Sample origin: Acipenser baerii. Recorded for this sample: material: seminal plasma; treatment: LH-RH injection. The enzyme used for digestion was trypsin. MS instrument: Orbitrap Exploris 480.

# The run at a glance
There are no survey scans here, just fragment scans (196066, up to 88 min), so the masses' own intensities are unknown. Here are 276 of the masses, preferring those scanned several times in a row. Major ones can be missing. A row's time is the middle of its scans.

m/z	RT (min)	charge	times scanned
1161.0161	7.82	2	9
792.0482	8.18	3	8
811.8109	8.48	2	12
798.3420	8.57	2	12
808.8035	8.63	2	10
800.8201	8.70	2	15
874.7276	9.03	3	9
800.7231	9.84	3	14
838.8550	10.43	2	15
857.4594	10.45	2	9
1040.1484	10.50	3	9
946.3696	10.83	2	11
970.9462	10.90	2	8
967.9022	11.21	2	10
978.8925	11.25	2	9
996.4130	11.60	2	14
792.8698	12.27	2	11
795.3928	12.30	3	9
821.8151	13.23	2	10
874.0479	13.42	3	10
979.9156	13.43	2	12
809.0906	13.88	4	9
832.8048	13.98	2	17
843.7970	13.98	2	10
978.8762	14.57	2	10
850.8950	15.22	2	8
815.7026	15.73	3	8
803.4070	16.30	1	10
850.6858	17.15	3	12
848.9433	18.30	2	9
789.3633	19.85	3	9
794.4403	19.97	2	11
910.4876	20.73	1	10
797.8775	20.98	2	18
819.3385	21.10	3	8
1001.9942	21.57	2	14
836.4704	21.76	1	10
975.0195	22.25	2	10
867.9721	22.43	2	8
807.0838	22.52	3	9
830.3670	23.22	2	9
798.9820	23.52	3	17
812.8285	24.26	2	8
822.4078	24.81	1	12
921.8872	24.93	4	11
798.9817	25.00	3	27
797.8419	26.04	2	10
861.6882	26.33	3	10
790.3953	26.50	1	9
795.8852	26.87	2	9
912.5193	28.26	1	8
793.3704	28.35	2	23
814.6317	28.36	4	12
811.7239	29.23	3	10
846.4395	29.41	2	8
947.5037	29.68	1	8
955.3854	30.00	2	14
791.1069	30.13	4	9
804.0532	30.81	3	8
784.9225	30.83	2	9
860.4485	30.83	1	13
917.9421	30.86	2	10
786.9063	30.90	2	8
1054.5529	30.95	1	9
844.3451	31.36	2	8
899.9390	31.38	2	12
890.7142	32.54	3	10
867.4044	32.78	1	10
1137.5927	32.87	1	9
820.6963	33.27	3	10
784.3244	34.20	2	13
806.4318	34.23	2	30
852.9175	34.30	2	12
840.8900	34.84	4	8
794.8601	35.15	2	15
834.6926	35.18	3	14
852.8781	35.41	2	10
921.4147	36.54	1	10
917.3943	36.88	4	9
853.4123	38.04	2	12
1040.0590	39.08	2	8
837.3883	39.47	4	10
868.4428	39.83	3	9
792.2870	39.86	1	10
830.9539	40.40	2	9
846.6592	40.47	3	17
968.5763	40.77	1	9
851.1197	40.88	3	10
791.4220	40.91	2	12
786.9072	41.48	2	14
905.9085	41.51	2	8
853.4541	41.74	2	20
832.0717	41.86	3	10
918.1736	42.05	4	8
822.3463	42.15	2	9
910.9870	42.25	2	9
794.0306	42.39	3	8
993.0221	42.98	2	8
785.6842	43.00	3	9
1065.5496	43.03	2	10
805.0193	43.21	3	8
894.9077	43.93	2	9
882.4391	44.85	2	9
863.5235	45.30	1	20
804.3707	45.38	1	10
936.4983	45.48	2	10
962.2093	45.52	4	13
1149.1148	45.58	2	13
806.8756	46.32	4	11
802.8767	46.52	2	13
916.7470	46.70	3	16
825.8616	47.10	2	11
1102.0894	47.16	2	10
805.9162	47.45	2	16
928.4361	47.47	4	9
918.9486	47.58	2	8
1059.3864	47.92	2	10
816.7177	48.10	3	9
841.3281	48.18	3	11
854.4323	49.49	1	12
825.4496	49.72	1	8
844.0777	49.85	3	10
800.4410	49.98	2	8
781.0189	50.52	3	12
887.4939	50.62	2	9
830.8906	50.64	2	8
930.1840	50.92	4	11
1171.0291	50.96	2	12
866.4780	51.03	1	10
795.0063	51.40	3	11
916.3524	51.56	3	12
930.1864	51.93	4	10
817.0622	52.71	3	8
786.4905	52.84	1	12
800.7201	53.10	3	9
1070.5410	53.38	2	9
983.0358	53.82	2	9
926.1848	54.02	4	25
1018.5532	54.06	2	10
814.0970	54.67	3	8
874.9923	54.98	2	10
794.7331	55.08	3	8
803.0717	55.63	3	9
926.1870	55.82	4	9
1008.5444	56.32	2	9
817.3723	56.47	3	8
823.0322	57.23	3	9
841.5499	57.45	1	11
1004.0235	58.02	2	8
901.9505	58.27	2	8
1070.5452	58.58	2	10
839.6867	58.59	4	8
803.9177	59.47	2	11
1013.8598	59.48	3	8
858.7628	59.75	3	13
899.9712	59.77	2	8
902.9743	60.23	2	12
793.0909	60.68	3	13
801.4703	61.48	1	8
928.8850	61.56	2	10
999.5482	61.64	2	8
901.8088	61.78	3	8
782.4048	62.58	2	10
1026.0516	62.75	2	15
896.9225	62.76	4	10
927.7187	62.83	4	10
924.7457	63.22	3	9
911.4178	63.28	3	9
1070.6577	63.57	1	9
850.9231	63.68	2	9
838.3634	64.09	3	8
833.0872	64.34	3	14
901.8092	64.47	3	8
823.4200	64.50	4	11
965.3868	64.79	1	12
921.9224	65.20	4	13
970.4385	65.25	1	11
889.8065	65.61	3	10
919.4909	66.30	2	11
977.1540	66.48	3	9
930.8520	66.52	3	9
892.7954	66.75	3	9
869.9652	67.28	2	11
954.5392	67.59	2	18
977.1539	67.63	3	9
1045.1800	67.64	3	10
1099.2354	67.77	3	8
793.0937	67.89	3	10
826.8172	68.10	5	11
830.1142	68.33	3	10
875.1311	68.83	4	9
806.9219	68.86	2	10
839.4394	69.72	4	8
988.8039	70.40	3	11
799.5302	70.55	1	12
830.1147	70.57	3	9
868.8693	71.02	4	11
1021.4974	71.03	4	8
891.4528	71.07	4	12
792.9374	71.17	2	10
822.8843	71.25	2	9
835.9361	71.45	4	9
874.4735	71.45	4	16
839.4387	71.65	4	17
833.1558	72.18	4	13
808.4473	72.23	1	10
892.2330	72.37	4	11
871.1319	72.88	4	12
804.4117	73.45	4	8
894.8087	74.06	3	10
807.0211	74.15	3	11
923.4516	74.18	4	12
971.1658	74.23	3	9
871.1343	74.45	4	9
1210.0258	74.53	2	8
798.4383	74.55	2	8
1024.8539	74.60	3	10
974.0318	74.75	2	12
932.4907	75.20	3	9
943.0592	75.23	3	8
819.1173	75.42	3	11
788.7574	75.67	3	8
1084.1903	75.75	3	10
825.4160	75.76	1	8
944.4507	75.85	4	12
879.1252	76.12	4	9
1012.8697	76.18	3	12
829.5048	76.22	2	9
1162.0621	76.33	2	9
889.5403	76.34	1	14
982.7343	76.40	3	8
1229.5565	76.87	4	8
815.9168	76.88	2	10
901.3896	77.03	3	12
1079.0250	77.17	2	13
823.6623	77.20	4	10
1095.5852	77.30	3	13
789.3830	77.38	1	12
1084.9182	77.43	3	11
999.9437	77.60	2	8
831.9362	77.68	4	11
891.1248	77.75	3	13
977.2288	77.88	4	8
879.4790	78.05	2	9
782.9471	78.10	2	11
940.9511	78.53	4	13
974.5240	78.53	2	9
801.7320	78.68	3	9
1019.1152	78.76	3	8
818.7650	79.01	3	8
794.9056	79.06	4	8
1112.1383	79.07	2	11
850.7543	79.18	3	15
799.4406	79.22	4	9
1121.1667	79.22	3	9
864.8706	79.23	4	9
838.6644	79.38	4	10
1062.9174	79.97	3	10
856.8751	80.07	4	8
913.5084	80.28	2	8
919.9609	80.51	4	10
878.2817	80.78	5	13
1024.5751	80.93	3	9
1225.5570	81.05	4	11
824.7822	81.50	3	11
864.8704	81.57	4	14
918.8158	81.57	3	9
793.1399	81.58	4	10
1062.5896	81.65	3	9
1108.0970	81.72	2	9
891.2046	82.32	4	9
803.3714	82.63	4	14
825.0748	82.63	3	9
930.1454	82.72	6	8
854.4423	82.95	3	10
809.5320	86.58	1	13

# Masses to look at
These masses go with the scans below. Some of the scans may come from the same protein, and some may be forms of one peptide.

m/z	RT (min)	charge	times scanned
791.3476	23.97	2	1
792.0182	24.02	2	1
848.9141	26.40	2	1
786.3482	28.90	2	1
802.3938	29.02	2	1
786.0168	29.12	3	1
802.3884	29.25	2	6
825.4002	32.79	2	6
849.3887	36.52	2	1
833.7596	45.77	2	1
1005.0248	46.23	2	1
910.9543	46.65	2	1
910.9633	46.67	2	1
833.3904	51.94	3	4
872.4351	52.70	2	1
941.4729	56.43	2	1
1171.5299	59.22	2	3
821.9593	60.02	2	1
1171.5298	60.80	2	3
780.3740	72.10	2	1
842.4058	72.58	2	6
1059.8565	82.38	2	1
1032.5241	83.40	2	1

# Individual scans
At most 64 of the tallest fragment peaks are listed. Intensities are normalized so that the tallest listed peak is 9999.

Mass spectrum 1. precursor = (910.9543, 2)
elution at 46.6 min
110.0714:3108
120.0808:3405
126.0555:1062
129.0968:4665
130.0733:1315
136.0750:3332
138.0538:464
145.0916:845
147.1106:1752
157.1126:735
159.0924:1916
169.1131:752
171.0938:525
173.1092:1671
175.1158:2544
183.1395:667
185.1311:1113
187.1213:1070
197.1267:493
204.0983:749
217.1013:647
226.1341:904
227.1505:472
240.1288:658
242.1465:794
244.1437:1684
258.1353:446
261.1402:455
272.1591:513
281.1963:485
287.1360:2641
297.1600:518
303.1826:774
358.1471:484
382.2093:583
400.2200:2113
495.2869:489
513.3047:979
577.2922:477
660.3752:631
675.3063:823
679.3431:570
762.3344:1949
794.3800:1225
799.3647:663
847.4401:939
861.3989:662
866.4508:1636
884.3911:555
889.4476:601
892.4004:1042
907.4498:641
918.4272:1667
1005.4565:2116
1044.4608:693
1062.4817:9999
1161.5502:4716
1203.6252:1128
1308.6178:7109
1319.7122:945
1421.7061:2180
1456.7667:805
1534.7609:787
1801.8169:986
Peak assignments: 175.12 y1 +R, 303.18 y3 +GA, 675.31 y7, 762.33 y8 +S, 861.40 y9 +V, 918.43 y10 +G, 1005.46 y11 +S, 1062.48 y12 +G, 1161.55 y13 +V, 1308.62 y14 +F, 1421.71 y15 +L, 1534.76 y16 +L, 287.14 b3 +SAQ, 400.22 b4 +L, 513.30 b5 +L, 660.38 b6 +F, 1203.63 b13, 1044.46 y12-18, 382.21 b4-18, 495.29 b5-18, 120.08 immonium F
Candidates:
1) SAQLLFVGSGVSGGEEGAR - firm, 99%

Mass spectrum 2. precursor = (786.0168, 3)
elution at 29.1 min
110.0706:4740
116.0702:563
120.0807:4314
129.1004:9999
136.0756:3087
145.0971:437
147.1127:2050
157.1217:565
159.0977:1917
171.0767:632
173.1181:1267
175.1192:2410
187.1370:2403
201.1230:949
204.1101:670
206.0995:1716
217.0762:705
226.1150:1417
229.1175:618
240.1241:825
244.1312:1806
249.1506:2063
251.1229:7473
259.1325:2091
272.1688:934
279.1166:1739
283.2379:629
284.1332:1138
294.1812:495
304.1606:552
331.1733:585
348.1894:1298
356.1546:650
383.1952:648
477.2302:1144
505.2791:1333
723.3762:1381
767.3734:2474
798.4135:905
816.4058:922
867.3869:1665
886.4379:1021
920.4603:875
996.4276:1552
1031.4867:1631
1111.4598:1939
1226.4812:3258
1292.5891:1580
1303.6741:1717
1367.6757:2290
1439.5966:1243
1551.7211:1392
Peak assignments: 147.11 y1 +K, 348.19 y3 +SN, 477.23 y4 +E, 867.39 y7 +DFQ, 996.43 y8 +E, 1111.46 y9 +D, 1226.48 y10 +D, 1439.60 y12 +NV, 279.12 b2 +MF, 244.13 y2-17, 259.13 b5-18^2, 251.12 a2, 383.20 int. PGEV, 120.08 immonium F
Candidates:
1) MFAGKPGEVNVDDEDFQESNK - firm, 99%

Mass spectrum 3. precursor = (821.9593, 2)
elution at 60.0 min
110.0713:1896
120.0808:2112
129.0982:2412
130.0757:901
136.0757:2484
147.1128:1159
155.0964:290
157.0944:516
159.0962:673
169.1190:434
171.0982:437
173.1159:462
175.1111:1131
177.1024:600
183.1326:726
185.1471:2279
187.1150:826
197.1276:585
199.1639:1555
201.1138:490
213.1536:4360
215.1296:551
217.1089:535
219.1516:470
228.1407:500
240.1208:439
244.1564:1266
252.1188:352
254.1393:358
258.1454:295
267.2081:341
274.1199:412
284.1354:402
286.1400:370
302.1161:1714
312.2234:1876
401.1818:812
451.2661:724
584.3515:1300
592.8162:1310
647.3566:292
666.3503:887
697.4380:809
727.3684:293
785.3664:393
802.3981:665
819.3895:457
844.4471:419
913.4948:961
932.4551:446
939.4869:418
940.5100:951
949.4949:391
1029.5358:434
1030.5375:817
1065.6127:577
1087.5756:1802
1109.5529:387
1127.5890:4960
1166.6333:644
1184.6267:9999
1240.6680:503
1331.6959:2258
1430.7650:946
Peak assignments: 584.35 y6, 697.44 y7 +L, 1087.58 y11, 1184.63 y12 +P, 592.82 y12^2, 1331.70 y13 +F, 666.35 y13^2, 1430.77 y14 +V, 120.08 immonium F
Candidates:
1) VLVFPSSSELGPALAR - good, 90%

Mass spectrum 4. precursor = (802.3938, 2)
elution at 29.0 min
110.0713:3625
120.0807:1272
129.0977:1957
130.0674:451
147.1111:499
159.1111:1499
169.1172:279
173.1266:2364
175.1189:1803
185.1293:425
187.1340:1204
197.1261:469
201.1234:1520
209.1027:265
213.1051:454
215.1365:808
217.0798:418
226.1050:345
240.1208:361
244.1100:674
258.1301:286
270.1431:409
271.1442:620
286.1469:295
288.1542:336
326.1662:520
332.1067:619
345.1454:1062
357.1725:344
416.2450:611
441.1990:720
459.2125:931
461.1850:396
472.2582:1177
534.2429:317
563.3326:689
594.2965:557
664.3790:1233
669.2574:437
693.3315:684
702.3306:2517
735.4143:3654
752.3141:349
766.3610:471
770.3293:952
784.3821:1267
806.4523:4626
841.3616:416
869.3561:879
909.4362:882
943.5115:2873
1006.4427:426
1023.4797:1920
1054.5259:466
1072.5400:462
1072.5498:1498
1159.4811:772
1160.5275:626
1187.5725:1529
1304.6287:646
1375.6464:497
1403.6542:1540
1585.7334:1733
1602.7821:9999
Peak assignments: 175.12 y1 +R, 563.33 y4 +FLQ, 664.38 y5 +T, 735.41 y6 +A, 806.45 y7 +A, 943.51 y8 +H, 472.26 y8^2, 1072.55 y9 +E, 1187.57 y10 +D, 594.30 y10^2, 1403.65 y12 +SE, 702.33 y12^2, 201.12 b2 +SL, 288.15 b3 +S, 869.36 b8, 693.33 y12-18^2, 270.14 b3-18, 173.13 a2, 209.10 int. HA, 217.08 int. SE, 332.11 int. SED, 110.07 immonium H, 120.08 immonium F
Candidates:
1) SLSEDEHAATFLQR - firm, 99%

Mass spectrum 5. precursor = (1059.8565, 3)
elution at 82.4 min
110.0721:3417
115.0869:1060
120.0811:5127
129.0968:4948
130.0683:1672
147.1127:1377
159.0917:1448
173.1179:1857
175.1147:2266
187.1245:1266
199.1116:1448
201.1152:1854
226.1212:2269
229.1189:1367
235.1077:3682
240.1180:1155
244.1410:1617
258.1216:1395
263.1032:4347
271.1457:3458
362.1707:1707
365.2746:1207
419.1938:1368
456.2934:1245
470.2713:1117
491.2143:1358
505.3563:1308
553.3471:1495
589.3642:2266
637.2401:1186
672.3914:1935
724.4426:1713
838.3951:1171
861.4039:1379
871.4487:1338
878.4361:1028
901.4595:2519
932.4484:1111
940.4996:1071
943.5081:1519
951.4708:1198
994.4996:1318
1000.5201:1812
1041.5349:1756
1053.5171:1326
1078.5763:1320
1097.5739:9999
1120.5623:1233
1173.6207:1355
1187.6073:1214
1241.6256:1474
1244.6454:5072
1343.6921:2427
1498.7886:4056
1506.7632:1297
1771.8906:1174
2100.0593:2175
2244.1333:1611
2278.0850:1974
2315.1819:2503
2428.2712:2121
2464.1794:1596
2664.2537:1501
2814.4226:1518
Peak assignments: 147.11 y1 +K, 672.39 y6, 901.46 y8 +ND, 1000.52 y9 +V, 1097.57 y10 +P, 1244.65 y11 +F, 1343.69 y12 +V, 263.10 b2 +DF, 362.17 b3 +V, 491.21 b4 +E, 861.40 b7 +EQL, 932.45 b8 +A, 235.11 a2, 1053.52 precursor-18^3, 110.07 immonium H, 120.08 immonium F
Candidates:
1) DFVEEQLAEIADTKDQ(deam)VFPVNDGFHALK at M+1 - good, 85%

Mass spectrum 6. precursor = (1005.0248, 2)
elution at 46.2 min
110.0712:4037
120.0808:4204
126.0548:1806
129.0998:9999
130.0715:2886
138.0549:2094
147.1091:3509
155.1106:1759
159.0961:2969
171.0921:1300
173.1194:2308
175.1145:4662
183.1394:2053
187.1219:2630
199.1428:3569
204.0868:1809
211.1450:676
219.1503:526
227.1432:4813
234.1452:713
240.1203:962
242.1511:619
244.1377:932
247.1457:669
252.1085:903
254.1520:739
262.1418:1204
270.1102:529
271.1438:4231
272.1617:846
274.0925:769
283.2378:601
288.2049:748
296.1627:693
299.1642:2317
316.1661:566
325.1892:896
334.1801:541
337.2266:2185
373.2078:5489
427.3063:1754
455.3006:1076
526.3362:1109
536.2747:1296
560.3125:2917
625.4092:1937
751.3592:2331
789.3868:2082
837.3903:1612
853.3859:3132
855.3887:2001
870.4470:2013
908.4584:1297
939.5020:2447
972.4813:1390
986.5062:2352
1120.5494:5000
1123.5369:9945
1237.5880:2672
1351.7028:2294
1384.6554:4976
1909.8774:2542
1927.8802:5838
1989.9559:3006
Peak assignments: 373.21 y3 +PEK, 536.27 y4 +Y, 751.36 y7 +GAS, 1123.54 y10 +PQF, 1237.59 y11 +N, 1384.66 y12 +F, 455.30 b4, 526.34 b5 +A, 625.41 b6 +V, 211.15 b2-17, 325.19 b3-17, 427.31 a4, 120.08 immonium F
Candidates:
1) KVNIAVFNPQFGASYPEK - good, 90%

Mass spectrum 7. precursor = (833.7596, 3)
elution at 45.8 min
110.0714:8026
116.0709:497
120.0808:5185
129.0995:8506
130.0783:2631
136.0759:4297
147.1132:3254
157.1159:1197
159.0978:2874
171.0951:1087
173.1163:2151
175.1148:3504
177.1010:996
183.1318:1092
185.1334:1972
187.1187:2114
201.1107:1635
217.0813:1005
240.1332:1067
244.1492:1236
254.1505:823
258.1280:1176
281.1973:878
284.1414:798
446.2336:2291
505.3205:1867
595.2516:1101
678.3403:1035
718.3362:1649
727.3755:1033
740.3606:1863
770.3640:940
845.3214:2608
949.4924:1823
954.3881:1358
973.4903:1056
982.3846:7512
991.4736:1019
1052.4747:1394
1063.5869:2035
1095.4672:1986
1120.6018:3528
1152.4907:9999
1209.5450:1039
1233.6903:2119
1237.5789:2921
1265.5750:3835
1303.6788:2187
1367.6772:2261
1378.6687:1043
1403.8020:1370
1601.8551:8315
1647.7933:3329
Peak assignments: 147.11 y1 +K, 740.36 y7, 1063.59 y10 +PII, 1120.60 y11 +G, 1233.69 y12 +L, 1403.80 y14 +GI, 845.32 b7, 982.38 b8 +H, 1095.47 b9 +L, 1152.49 b10 +G, 1265.58 b11 +I, 1378.67 b12 +L, 718.34 b13^2 +G, 258.13 y5-17^2, 949.49 y9-17, 954.39 a8, 1237.58 a11, 110.07 immonium H
Candidates:
1) ERGEDEEHLGILGPIIHANVGDK at M+1 - good, 90%

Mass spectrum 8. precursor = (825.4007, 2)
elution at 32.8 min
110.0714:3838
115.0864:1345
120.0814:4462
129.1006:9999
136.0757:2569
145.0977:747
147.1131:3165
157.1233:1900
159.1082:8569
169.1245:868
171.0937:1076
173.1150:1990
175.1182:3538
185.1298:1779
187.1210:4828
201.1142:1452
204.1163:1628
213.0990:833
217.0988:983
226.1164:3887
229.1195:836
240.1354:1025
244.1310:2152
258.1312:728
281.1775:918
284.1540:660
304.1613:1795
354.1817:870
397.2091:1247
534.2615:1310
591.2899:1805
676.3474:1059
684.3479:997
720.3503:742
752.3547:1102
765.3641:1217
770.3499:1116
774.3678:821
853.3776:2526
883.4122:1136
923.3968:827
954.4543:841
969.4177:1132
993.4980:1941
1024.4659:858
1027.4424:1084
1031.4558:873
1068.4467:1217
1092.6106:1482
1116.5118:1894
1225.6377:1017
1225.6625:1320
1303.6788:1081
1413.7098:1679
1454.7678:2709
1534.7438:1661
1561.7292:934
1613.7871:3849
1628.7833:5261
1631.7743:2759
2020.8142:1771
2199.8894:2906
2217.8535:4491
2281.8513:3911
Peak assignments: no ion series assigned
Candidates: no peptide assigned

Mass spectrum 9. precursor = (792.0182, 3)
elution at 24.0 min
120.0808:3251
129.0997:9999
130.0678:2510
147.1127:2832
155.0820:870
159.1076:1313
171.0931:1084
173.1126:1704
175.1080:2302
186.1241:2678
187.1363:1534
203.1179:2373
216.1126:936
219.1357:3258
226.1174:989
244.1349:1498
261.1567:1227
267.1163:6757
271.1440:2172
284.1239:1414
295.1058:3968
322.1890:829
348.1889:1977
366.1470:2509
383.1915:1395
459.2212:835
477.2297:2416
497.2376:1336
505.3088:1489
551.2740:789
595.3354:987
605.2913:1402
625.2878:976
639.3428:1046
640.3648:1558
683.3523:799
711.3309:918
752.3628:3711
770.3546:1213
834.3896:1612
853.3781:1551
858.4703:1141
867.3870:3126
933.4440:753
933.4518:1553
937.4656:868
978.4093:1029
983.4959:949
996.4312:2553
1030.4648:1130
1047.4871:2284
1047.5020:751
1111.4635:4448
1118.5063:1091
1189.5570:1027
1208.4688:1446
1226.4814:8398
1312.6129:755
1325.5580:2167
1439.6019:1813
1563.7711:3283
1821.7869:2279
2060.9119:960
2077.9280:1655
Peak assignments: 147.11 y1 +K, 261.16 y2 +N, 348.19 y3 +S, 477.23 y4 +E, 605.29 y5 +Q, 752.36 y6 +F, 867.39 y7 +D, 996.43 y8 +E, 1111.46 y9 +D, 1226.48 y10 +D, 1325.56 y11 +V, 1439.60 y12 +N, 1821.79 y16, 2077.93 y19 +AGK, 295.11 b2 +M(ox)F, 366.15 b3 +A, 551.27 b5 +GK, 834.39 b8 +PGE, 933.45 b9 +V, 1047.49 b10 +N, 459.22 y4-18, 978.41 y8-18, 1208.47 y10-18, 2060.91 y19-17, 983.50 b10-64, 1030.46 b10-17, 1312.61 b13-64, 267.12 a2, 155.08 int. PG, 186.12 int. GK, 284.12 int. PGE, 383.19 int. PGEV, 497.24 int. PGEVN, 120.08 immonium F
Candidates:
1) M(ox)FAGKPGEVNVDDEDFQESNK at M+2 - firm, 99%

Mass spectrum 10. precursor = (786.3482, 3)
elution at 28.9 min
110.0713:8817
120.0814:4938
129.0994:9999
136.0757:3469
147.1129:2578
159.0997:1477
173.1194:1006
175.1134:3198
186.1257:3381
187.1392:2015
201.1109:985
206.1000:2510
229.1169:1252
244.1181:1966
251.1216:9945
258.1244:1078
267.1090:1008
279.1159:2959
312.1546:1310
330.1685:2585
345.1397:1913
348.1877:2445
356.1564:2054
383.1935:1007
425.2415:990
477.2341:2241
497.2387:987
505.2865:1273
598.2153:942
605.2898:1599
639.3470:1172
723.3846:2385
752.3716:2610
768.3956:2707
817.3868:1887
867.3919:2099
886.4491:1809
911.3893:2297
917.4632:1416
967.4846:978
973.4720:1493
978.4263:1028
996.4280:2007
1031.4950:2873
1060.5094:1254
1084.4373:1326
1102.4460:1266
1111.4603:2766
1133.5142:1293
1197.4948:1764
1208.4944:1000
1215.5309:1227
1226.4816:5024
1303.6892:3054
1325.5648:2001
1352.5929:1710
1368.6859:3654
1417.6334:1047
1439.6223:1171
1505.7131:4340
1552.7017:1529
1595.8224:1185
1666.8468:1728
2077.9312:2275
Peak assignments: 147.11 y1 +K, 348.19 y3 +SN, 477.23 y4 +E, 605.29 y5 +Q, 752.37 y6 +F, 867.39 y7 +D, 996.43 y8 +E, 1111.46 y9 +D, 1226.48 y10 +D, 1325.56 y11 +V, 911.39 y16^2, 2077.93 y19 +AGK, 279.12 b2 +MF, 917.46 b9, 1031.50 b10 +N, 978.43 y8-18, 251.12 a2, 345.14 int. QES, 383.19 int. PGEV, 497.24 int. PGEVN, 120.08 immonium F
Candidates:
1) MFAGKPGEVNVDDEDFQESNK at M+1 - firm, 99%

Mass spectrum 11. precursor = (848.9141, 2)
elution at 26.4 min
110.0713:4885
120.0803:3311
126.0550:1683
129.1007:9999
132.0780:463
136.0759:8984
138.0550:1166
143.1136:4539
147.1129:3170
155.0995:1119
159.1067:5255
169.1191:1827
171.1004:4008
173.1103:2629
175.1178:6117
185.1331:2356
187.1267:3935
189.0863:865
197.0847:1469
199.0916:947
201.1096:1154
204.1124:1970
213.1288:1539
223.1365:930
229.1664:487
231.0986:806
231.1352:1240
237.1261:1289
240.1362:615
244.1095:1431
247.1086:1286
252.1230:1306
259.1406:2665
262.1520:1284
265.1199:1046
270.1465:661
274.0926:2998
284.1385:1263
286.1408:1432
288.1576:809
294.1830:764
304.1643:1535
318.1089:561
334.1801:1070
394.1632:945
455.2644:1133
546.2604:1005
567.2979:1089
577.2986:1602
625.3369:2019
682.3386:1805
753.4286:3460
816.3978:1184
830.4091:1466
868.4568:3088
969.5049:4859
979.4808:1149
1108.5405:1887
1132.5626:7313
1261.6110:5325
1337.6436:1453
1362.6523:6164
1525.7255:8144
Peak assignments: 175.12 y1 +R, 625.34 y5, 753.43 y6 +K, 868.46 y7 +D, 969.50 y8 +T, 1132.56 y9 +Y, 1261.61 y10 +E, 1362.65 y11 +T, 1525.73 y12 +Y, 334.18 b3 +AVY, 259.14 y2-17, 546.26 b5-18, 231.10 int. TE, 237.13 int. YT-28, 247.11 int. YT-18, 265.12 int. YT, 394.16 int. YTE, 120.08 immonium F, 136.08 immonium Y
Candidates:
1) AVYTEYTDKTFTTR at M+1 - firm, 99%

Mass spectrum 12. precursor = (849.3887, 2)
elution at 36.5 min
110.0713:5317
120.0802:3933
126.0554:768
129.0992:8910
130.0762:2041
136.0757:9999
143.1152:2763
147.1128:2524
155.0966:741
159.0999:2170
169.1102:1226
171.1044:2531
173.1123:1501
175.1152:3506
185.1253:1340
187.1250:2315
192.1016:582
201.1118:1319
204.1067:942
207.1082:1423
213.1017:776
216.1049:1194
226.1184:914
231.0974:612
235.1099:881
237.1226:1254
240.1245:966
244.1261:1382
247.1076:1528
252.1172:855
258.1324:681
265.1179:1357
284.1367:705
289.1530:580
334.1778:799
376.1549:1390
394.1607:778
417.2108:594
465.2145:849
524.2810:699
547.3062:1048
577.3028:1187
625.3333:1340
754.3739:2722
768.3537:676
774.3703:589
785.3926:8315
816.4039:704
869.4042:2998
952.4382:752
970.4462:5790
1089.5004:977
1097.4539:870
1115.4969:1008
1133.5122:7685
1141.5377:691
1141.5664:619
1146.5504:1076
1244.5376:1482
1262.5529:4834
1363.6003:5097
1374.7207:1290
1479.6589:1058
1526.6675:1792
Peak assignments: 524.28 y4, 625.33 y5 +T, 754.37 y6 +E, 869.40 y7 +D, 970.45 y8 +T, 1133.51 y9 +Y, 1262.55 y10 +E, 1363.60 y11 +T, 1526.67 y12 +Y, 334.18 b3 +AVY, 952.44 y8-18, 1115.50 y9-18, 1244.54 y10-18, 417.21 b4-18, 143.12 a2, 231.10 int. TE, 237.12 int. YT-28, 247.11 int. YT-18, 265.12 int. YT, 394.16 int. YTE, 120.08 immonium F, 136.08 immonium Y
Candidates:
1) AVYTEYTDETFTTR at M+1 - firm, 99%

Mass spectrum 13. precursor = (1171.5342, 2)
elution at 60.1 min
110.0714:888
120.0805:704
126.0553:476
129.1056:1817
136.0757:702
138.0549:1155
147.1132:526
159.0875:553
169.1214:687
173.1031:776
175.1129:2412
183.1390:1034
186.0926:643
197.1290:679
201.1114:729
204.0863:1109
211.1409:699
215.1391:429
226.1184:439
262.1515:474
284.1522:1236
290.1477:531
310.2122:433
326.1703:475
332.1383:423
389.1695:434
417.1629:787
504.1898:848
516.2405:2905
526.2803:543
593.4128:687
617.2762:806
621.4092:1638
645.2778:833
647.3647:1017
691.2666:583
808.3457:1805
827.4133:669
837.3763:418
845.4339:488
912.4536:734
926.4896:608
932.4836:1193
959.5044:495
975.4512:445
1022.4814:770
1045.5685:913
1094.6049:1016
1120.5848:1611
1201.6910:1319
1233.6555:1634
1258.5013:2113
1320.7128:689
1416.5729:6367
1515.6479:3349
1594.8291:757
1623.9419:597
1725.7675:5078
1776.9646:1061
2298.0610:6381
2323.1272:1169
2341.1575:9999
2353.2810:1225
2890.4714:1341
Peak assignments: 290.15 y2 +DR, 516.24 y4 +PE, 645.28 y5 +E, 808.35 y6 +Y, 1022.48 y8 +TI, 1258.50 y10 +SC(mmts), 1416.57 y12 +SA, 1515.65 y13 +V, 1725.77 y15 +PI, 617.28 b6, 827.41 b8 +PI, 926.49 b9 +V, 310.21 int. PIV, 326.17 int. DPI, 417.16 int. TAED, 136.08 immonium Y
Candidates:
1) ISTAEDPIVSASC(mmts)TIYEPEDR - good, 90%

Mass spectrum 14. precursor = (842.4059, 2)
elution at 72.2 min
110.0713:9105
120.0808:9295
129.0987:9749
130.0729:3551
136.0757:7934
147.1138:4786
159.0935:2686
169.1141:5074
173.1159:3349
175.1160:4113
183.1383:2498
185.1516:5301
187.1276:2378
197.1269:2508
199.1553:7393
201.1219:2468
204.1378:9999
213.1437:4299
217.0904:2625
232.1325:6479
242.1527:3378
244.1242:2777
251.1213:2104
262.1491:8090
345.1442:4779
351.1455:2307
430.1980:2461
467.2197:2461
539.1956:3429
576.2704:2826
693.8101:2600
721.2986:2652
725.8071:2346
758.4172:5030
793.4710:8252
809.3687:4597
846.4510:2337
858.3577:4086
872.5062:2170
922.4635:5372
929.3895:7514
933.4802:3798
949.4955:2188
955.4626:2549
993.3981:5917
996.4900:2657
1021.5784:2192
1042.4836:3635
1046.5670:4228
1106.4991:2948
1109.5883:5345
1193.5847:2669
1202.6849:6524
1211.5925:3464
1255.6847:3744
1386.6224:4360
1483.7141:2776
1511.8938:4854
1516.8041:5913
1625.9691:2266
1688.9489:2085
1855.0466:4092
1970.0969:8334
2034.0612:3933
Peak assignments: no ion series assigned
Candidates: no reliable match

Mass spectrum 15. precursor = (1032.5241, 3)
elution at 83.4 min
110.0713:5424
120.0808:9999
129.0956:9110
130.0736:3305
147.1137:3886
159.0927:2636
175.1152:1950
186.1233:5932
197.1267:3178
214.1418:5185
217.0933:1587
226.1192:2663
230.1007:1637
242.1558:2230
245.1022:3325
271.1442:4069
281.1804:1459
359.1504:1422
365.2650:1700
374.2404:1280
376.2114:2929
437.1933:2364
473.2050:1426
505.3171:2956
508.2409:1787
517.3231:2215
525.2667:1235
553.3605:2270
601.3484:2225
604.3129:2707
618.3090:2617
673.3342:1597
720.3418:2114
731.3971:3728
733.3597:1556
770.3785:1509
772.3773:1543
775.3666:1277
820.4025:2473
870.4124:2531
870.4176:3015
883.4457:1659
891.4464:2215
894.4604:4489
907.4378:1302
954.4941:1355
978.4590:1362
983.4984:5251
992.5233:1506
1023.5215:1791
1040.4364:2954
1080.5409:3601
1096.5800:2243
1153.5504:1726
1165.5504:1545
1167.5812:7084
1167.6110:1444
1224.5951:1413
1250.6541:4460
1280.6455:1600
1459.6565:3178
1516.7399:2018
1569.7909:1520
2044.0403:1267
Peak assignments: 147.11 y1 +K, 374.24 y3 +NI, 618.31 y5 +ED, 731.40 y6 +L, 894.46 y7 +Y, 1080.54 y8 +W, 1167.58 y9 +S, 1280.65 y10 +L, 733.36 b6, 870.41 b7 +H, 983.50 b8 +L, 1096.58 b9 +L, 1167.61 b10 +A, 1569.79 b14, 907.44 b16^2 +EN(deam), 1250.65 b11-18, 186.12 a2, 110.07 immonium H, 120.08 immonium F, 159.09 immonium W
Candidates:
1) NVDKEFHLLATVSDEN(deam)LSWYLEDNIK at M+2 - tentative, 55%
2) NVDKEFHLLATVSDENLSWYLEDNIK at M+3 - speculative, 35%

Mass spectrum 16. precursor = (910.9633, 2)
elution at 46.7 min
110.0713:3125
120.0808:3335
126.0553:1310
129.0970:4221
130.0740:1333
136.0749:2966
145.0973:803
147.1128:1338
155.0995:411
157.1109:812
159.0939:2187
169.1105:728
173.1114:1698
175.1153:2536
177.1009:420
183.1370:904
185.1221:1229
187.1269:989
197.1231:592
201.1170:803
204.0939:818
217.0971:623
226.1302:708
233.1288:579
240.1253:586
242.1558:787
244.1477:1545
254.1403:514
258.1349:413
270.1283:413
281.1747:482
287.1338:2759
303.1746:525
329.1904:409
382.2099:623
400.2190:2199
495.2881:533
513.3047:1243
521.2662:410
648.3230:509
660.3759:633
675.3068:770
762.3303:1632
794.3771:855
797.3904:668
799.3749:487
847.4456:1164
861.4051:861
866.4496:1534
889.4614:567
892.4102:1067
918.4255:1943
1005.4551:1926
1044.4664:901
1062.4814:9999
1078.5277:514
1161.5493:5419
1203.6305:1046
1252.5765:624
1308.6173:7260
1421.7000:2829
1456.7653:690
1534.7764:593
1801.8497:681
The same precursor as scan 1 and at about the same time. The peaks in common include scan 1's y9, y10, y11, y12, y13, y14, y15 and y16.
Peak assignments: 303.17 y3 +GAR, 675.31 y7, 762.33 y8 +S, 861.41 y9 +V, 918.43 y10 +G, 1005.46 y11 +S, 1062.48 y12 +G, 1161.55 y13 +V, 1308.62 y14 +F, 1421.70 y15 +L, 1534.78 y16 +L, 287.13 b3 +SAQ, 400.22 b4 +L, 513.30 b5 +L, 660.38 b6 +F, 1203.63 b13, 1044.47 y12-18, 382.21 b4-18, 495.29 b5-18, 120.08 immonium F
Candidates:
1) SAQLLFVGSGVSGGEEGAR - firm, 99%

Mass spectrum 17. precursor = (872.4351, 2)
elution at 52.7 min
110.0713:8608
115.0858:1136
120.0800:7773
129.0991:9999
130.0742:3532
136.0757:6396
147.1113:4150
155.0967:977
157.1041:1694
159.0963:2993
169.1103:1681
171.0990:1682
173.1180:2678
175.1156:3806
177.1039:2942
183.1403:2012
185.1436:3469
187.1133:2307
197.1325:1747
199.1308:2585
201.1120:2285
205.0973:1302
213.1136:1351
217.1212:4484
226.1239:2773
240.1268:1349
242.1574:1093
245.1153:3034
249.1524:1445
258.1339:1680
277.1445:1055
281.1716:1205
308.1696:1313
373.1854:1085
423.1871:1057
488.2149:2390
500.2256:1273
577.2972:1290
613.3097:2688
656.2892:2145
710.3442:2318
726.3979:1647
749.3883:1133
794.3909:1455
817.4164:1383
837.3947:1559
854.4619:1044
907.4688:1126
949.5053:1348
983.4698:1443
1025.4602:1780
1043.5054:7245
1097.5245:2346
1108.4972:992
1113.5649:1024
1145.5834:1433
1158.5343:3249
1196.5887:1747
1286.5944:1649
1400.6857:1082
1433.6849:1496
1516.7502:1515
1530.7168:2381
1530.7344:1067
Peak assignments: 147.11 y1 +K, 817.42 y7, 1043.51 y9 +PE, 1158.53 y10 +D, 1286.59 y11 +Q, 1530.72 y13 +PF, 1433.68 b13, 373.19 int. PFQ, 488.21 int. PFQD, 120.08 immonium F, 136.08 immonium Y
Candidates:
1) LVPFQDPESSYGLYK at M+1 - firm, 99%

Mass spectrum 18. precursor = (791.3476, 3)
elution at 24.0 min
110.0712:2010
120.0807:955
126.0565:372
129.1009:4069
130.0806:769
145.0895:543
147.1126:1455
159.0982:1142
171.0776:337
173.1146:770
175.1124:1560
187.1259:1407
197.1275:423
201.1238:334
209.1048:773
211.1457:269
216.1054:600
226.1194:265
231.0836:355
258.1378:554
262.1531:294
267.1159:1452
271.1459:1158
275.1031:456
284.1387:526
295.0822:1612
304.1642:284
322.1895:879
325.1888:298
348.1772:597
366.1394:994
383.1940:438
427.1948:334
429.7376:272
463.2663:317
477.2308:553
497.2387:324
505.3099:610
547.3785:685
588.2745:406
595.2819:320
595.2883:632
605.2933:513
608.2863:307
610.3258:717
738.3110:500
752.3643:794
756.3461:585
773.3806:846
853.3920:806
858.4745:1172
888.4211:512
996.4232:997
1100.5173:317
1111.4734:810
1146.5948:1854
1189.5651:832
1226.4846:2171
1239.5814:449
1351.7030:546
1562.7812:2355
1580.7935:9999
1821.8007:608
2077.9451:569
Against scan 2, this peptide measures about 15.99 Da heavier. Shared peaks include that scan's y1, y4, y8, y9 and y10.
Peak assignments: 147.11 y1 +K, 477.23 y4 +ESN, 605.29 y5 +Q, 752.36 y6 +F, 996.42 y8 +ED, 1111.47 y9 +D, 1226.48 y10 +D, 1821.80 y16, 2077.95 y19 +AGK, 588.27 y5-17, 267.12 a2, 120.08 immonium F
Candidates:
1) M(ox)FAGKPGEVNVDDEDFQESNK - good, 90%

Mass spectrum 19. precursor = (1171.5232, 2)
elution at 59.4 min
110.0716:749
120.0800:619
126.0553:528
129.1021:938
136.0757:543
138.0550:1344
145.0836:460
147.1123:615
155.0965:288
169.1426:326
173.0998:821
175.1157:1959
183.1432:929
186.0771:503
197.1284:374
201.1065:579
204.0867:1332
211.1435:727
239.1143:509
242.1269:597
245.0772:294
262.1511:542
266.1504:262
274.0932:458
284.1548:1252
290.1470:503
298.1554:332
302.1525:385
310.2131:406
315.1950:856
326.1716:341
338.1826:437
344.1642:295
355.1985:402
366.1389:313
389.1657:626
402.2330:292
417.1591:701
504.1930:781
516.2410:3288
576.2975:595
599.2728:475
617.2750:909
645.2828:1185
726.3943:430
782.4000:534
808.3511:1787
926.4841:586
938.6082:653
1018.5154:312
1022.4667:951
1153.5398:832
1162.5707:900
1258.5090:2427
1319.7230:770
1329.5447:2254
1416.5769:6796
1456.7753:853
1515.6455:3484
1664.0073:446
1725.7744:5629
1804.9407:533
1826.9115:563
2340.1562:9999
Same precursor as scan 13. The peaks in common include that scan's y2, y4, y5, y6, y10, y12, y13 and y15.
Peak assignments: 290.15 y2 +DR, 516.24 y4 +PE, 645.28 y5 +E, 808.35 y6 +Y, 1258.51 y10, 1329.54 y11 +A, 1416.58 y12 +S, 1515.65 y13 +V, 1725.77 y15 +PI, 617.28 b6, 926.48 b9 +PIV, 355.20 b4-18, 599.27 b6-18, 211.14 int. PI, 245.08 int. ED, 310.21 int. PIV, 326.17 int. DPI, 389.17 int. STAE, 417.16 int. TAED, 136.08 immonium Y
Candidates:
1) ISTAEDPIVSASC(mmts)TIYEPEDR - firm, 99%

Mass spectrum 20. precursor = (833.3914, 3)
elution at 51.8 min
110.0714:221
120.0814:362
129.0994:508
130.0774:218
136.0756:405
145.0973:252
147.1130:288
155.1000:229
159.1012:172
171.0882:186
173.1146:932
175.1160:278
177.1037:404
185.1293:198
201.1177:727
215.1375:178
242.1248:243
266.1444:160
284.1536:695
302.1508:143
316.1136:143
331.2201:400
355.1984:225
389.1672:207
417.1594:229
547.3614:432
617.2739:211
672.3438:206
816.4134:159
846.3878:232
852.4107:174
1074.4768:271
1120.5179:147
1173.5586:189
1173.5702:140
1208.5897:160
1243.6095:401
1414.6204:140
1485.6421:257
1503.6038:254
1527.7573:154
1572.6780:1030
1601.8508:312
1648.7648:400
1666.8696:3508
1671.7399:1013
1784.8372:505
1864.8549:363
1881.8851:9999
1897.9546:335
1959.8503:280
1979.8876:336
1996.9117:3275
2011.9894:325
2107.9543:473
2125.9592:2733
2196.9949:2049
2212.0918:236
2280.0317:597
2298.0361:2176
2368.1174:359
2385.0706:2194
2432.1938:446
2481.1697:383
Compared with scan 13, the neutral mass is about 156.10 Da heavier. Shared peaks include scan 13's b6. Shifted by that mass: scan 13's y4 to 672.34 (y5 here), y10 to 1414.62 (y11 here), y12 to 1572.68 (y13 here), y13 to 1671.74 (y14 here), y15 to 1881.89 (y16 here).
Peak assignments: 175.12 y1 +R, 331.22 y2 +R, 672.34 y5 +PED, 1414.62 y11, 1485.64 y12 +A, 1572.68 y13 +S, 1671.74 y14 +V, 1784.84 y15 +I, 1881.89 y16 +P, 1996.91 y17 +D, 2125.96 y18 +E, 2196.99 y19 +A, 2298.04 y20 +T, 2385.07 y21 +S, 617.27 b6, 1864.85 y16-17, 1979.89 y17-17, 2107.95 y18-18, 2280.03 y20-18, 355.20 b4-18, 215.14 int. TI, 316.11 int. AED, 389.17 int. STAE, 417.16 int. TAED, 136.08 immonium Y
Candidates:
1) ISTAEDPIVSASC(mmts)TIYEPEDRR - firm, 99%

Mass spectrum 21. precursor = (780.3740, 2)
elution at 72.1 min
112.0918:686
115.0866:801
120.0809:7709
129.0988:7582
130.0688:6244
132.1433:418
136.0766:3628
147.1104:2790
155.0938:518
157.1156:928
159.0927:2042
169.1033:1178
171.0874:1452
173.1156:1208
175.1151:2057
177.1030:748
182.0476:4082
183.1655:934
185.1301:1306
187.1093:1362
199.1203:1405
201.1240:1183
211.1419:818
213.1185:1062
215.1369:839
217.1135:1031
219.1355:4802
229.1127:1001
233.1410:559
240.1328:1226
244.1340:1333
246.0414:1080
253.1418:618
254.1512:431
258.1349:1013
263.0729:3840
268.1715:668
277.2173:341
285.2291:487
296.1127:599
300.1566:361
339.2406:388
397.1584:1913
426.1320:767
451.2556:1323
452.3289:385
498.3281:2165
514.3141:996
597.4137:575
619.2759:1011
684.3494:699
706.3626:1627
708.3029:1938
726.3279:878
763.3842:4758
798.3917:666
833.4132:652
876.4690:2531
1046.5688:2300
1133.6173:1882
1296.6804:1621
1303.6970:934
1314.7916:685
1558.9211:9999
Peak assignments: 147.11 y1 +K, 296.11 y2 +C(mmts), 397.16 y3 +T, 706.36 y6 +PLV, 763.38 y7 +G, 876.47 y8 +I, 1046.57 y10 +GL, 1133.62 y11 +S, 1296.68 y12 +Y, 263.07 b2 +DM(ox), 426.13 b3 +Y, 619.28 b6-64, 136.08 immonium Y
Candidates:
1) DM(ox)YSGLIGPLVTC(mmts)K at M+1 - firm, 99%

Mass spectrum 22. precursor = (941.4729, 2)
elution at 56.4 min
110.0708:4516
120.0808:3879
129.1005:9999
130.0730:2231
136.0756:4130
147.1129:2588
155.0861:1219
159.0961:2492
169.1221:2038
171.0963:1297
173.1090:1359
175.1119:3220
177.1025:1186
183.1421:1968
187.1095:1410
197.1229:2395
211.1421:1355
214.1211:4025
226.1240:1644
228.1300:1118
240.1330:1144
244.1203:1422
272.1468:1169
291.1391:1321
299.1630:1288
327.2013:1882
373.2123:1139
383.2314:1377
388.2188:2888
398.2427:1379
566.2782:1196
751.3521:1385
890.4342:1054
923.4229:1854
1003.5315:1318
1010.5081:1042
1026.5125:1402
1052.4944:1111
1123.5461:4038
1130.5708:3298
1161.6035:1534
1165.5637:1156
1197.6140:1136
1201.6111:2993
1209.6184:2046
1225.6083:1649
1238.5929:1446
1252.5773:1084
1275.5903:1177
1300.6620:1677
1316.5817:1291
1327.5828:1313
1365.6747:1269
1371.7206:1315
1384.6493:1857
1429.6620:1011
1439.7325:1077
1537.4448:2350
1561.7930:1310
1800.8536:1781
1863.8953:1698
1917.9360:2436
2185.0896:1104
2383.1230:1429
Peak assignments: 147.11 y1 +K, 373.21 y3 +PE, 751.35 y7, 1123.55 y10 +PQF, 1384.65 y12 +FN, 214.12 b2 +VN, 327.20 b3 +I, 398.24 b4 +A, 120.08 immonium F, 136.08 immonium Y
Candidates:
1) VNIAVFNPQFGASYPEK at M+1 - good, 85%
2) VNIAVFN(deam)PQFGASYPEK - speculative, 15%

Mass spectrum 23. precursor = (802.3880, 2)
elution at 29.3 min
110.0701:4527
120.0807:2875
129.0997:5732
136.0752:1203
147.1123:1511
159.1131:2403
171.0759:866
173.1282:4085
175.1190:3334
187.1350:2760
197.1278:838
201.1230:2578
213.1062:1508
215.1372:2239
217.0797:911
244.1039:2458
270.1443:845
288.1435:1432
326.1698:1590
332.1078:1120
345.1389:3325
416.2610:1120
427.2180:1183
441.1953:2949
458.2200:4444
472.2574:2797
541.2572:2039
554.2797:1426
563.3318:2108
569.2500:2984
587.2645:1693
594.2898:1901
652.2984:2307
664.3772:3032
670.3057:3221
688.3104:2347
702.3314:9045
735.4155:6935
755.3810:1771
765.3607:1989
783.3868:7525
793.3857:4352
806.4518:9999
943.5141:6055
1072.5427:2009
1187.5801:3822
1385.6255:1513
Same precursor as scan 4 and at about the same time. The peaks in common include that scan's y5, y6, y7, y8, y8^2, y10, y10^2 and y12^2.
Peak assignments: 175.12 y1 +R, 416.26 y3 +LQ, 563.33 y4 +F, 664.38 y5 +T, 735.42 y6 +A, 806.45 y7 +A, 943.51 y8 +H, 472.26 y8^2, 1187.58 y10 +DE, 594.29 y10^2, 702.33 y12^2 +SE, 201.12 b2 +SL, 270.14 b3-18, 173.13 a2, 793.39 precursor-18^2, 217.08 int. SE, 332.11 int. SED, 110.07 immonium H, 120.08 immonium F
Candidates:
1) SLSEDEHAATFLQR - firm, 99%

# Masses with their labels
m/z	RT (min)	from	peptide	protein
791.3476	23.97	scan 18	M(ox)FAGKPGEVNVDDEDFQESNK	Hephaestin (A0AAD8DFW9)
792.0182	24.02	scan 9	M(ox)FAGKPGEVNVDDEDFQESNK at M+2	Hephaestin (A0AAD8DFW9)
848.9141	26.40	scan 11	AVYTEYTDKTFTTR at M+1	a variant or close relative of Hephaestin (A0AAD8DFW9)
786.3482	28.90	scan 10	MFAGKPGEVNVDDEDFQESNK at M+1	Hephaestin (A0AAD8DFW9)
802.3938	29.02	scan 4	SLSEDEHAATFLQR	Hephaestin (A0AAD8DFW9)
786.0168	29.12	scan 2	MFAGKPGEVNVDDEDFQESNK	Hephaestin (A0AAD8DFW9)
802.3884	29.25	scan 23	SLSEDEHAATFLQR	Hephaestin (A0AAD8DFW9)
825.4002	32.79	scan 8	no label	-
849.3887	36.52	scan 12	AVYTEYTDETFTTR at M+1	Hephaestin (A0AAD8DFW9)
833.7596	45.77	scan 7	ERGEDEEHLGILGPIIHANVGDK at M+1	Hephaestin (A0AAD8DFW9)
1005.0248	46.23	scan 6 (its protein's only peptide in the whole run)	KVNIAVFNPQFGASYPEK	NECTIN1 (rests on one peptide)
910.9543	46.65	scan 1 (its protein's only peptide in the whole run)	SAQLLFVGSGVSGGEEGAR	6-phosphogluconate dehydrogenase, decarboxylating (A0A444UK28) (rests on one peptide)
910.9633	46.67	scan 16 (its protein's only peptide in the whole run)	SAQLLFVGSGVSGGEEGAR	6-phosphogluconate dehydrogenase, decarboxylating (A0A444UK28) (rests on one peptide)
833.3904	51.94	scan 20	ISTAEDPIVSASC(mmts)TIYEPEDRR	FETUB
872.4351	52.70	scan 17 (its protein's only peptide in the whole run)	LVPFQDPESSYGLYK at M+1	Pgls (rests on one peptide)
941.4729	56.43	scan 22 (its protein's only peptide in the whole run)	VNIAVFNPQFGASYPEK at M+1	NECTIN1 (rests on one peptide)
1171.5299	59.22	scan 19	ISTAEDPIVSASC(mmts)TIYEPEDR	FETUB
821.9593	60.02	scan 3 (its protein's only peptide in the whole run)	VLVFPSSSELGPALAR	Pgls (rests on one peptide)
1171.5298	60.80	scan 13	ISTAEDPIVSASC(mmts)TIYEPEDR	FETUB
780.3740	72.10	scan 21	DM(ox)YSGLIGPLVTC(mmts)K at M+1	Hephaestin (A0AAD8DFW9)
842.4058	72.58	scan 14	no label	-
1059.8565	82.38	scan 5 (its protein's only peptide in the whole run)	DFVEEQLAEIADTKDQ(deam)VFPVNDGFHALK at M+1	Antxr2 (rests on one peptide)
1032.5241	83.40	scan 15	NVDKEFHLLATVSDEN(deam)LSWYLEDNIK at M+2 (uncertain)	Hephaestin (A0AAD8DFW9)

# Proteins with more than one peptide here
- Scans 2, 4, 7, 9, 10, 11, 12, 15, 18, 21 and 23: 7 peptides of Hephaestin (CP, A0AAD8DFW9, Acipenser oxyrinchus) or of its close relatives.
- Scans 3 and 17: 2 peptides of 6-phosphogluconolactonase (Pgls, A0AAD8CCT3, Acipenser oxyrinchus). These scans cover residues 8-23 and 77-91 of its 192 residues.
- Scans 6 and 22: 2 peptides of Nectin-1 (NECTIN1, A0AAD8CHX8, Acipenser oxyrinchus). These scans cover residues 78-95 of its 503 residues.
- Scans 13, 19 and 20: 2 peptides of Histidine-rich glycoprotein-like (FETUB, A0AAD8G3D7, Acipenser oxyrinchus). These scans cover residues 236-257 of its 515 residues.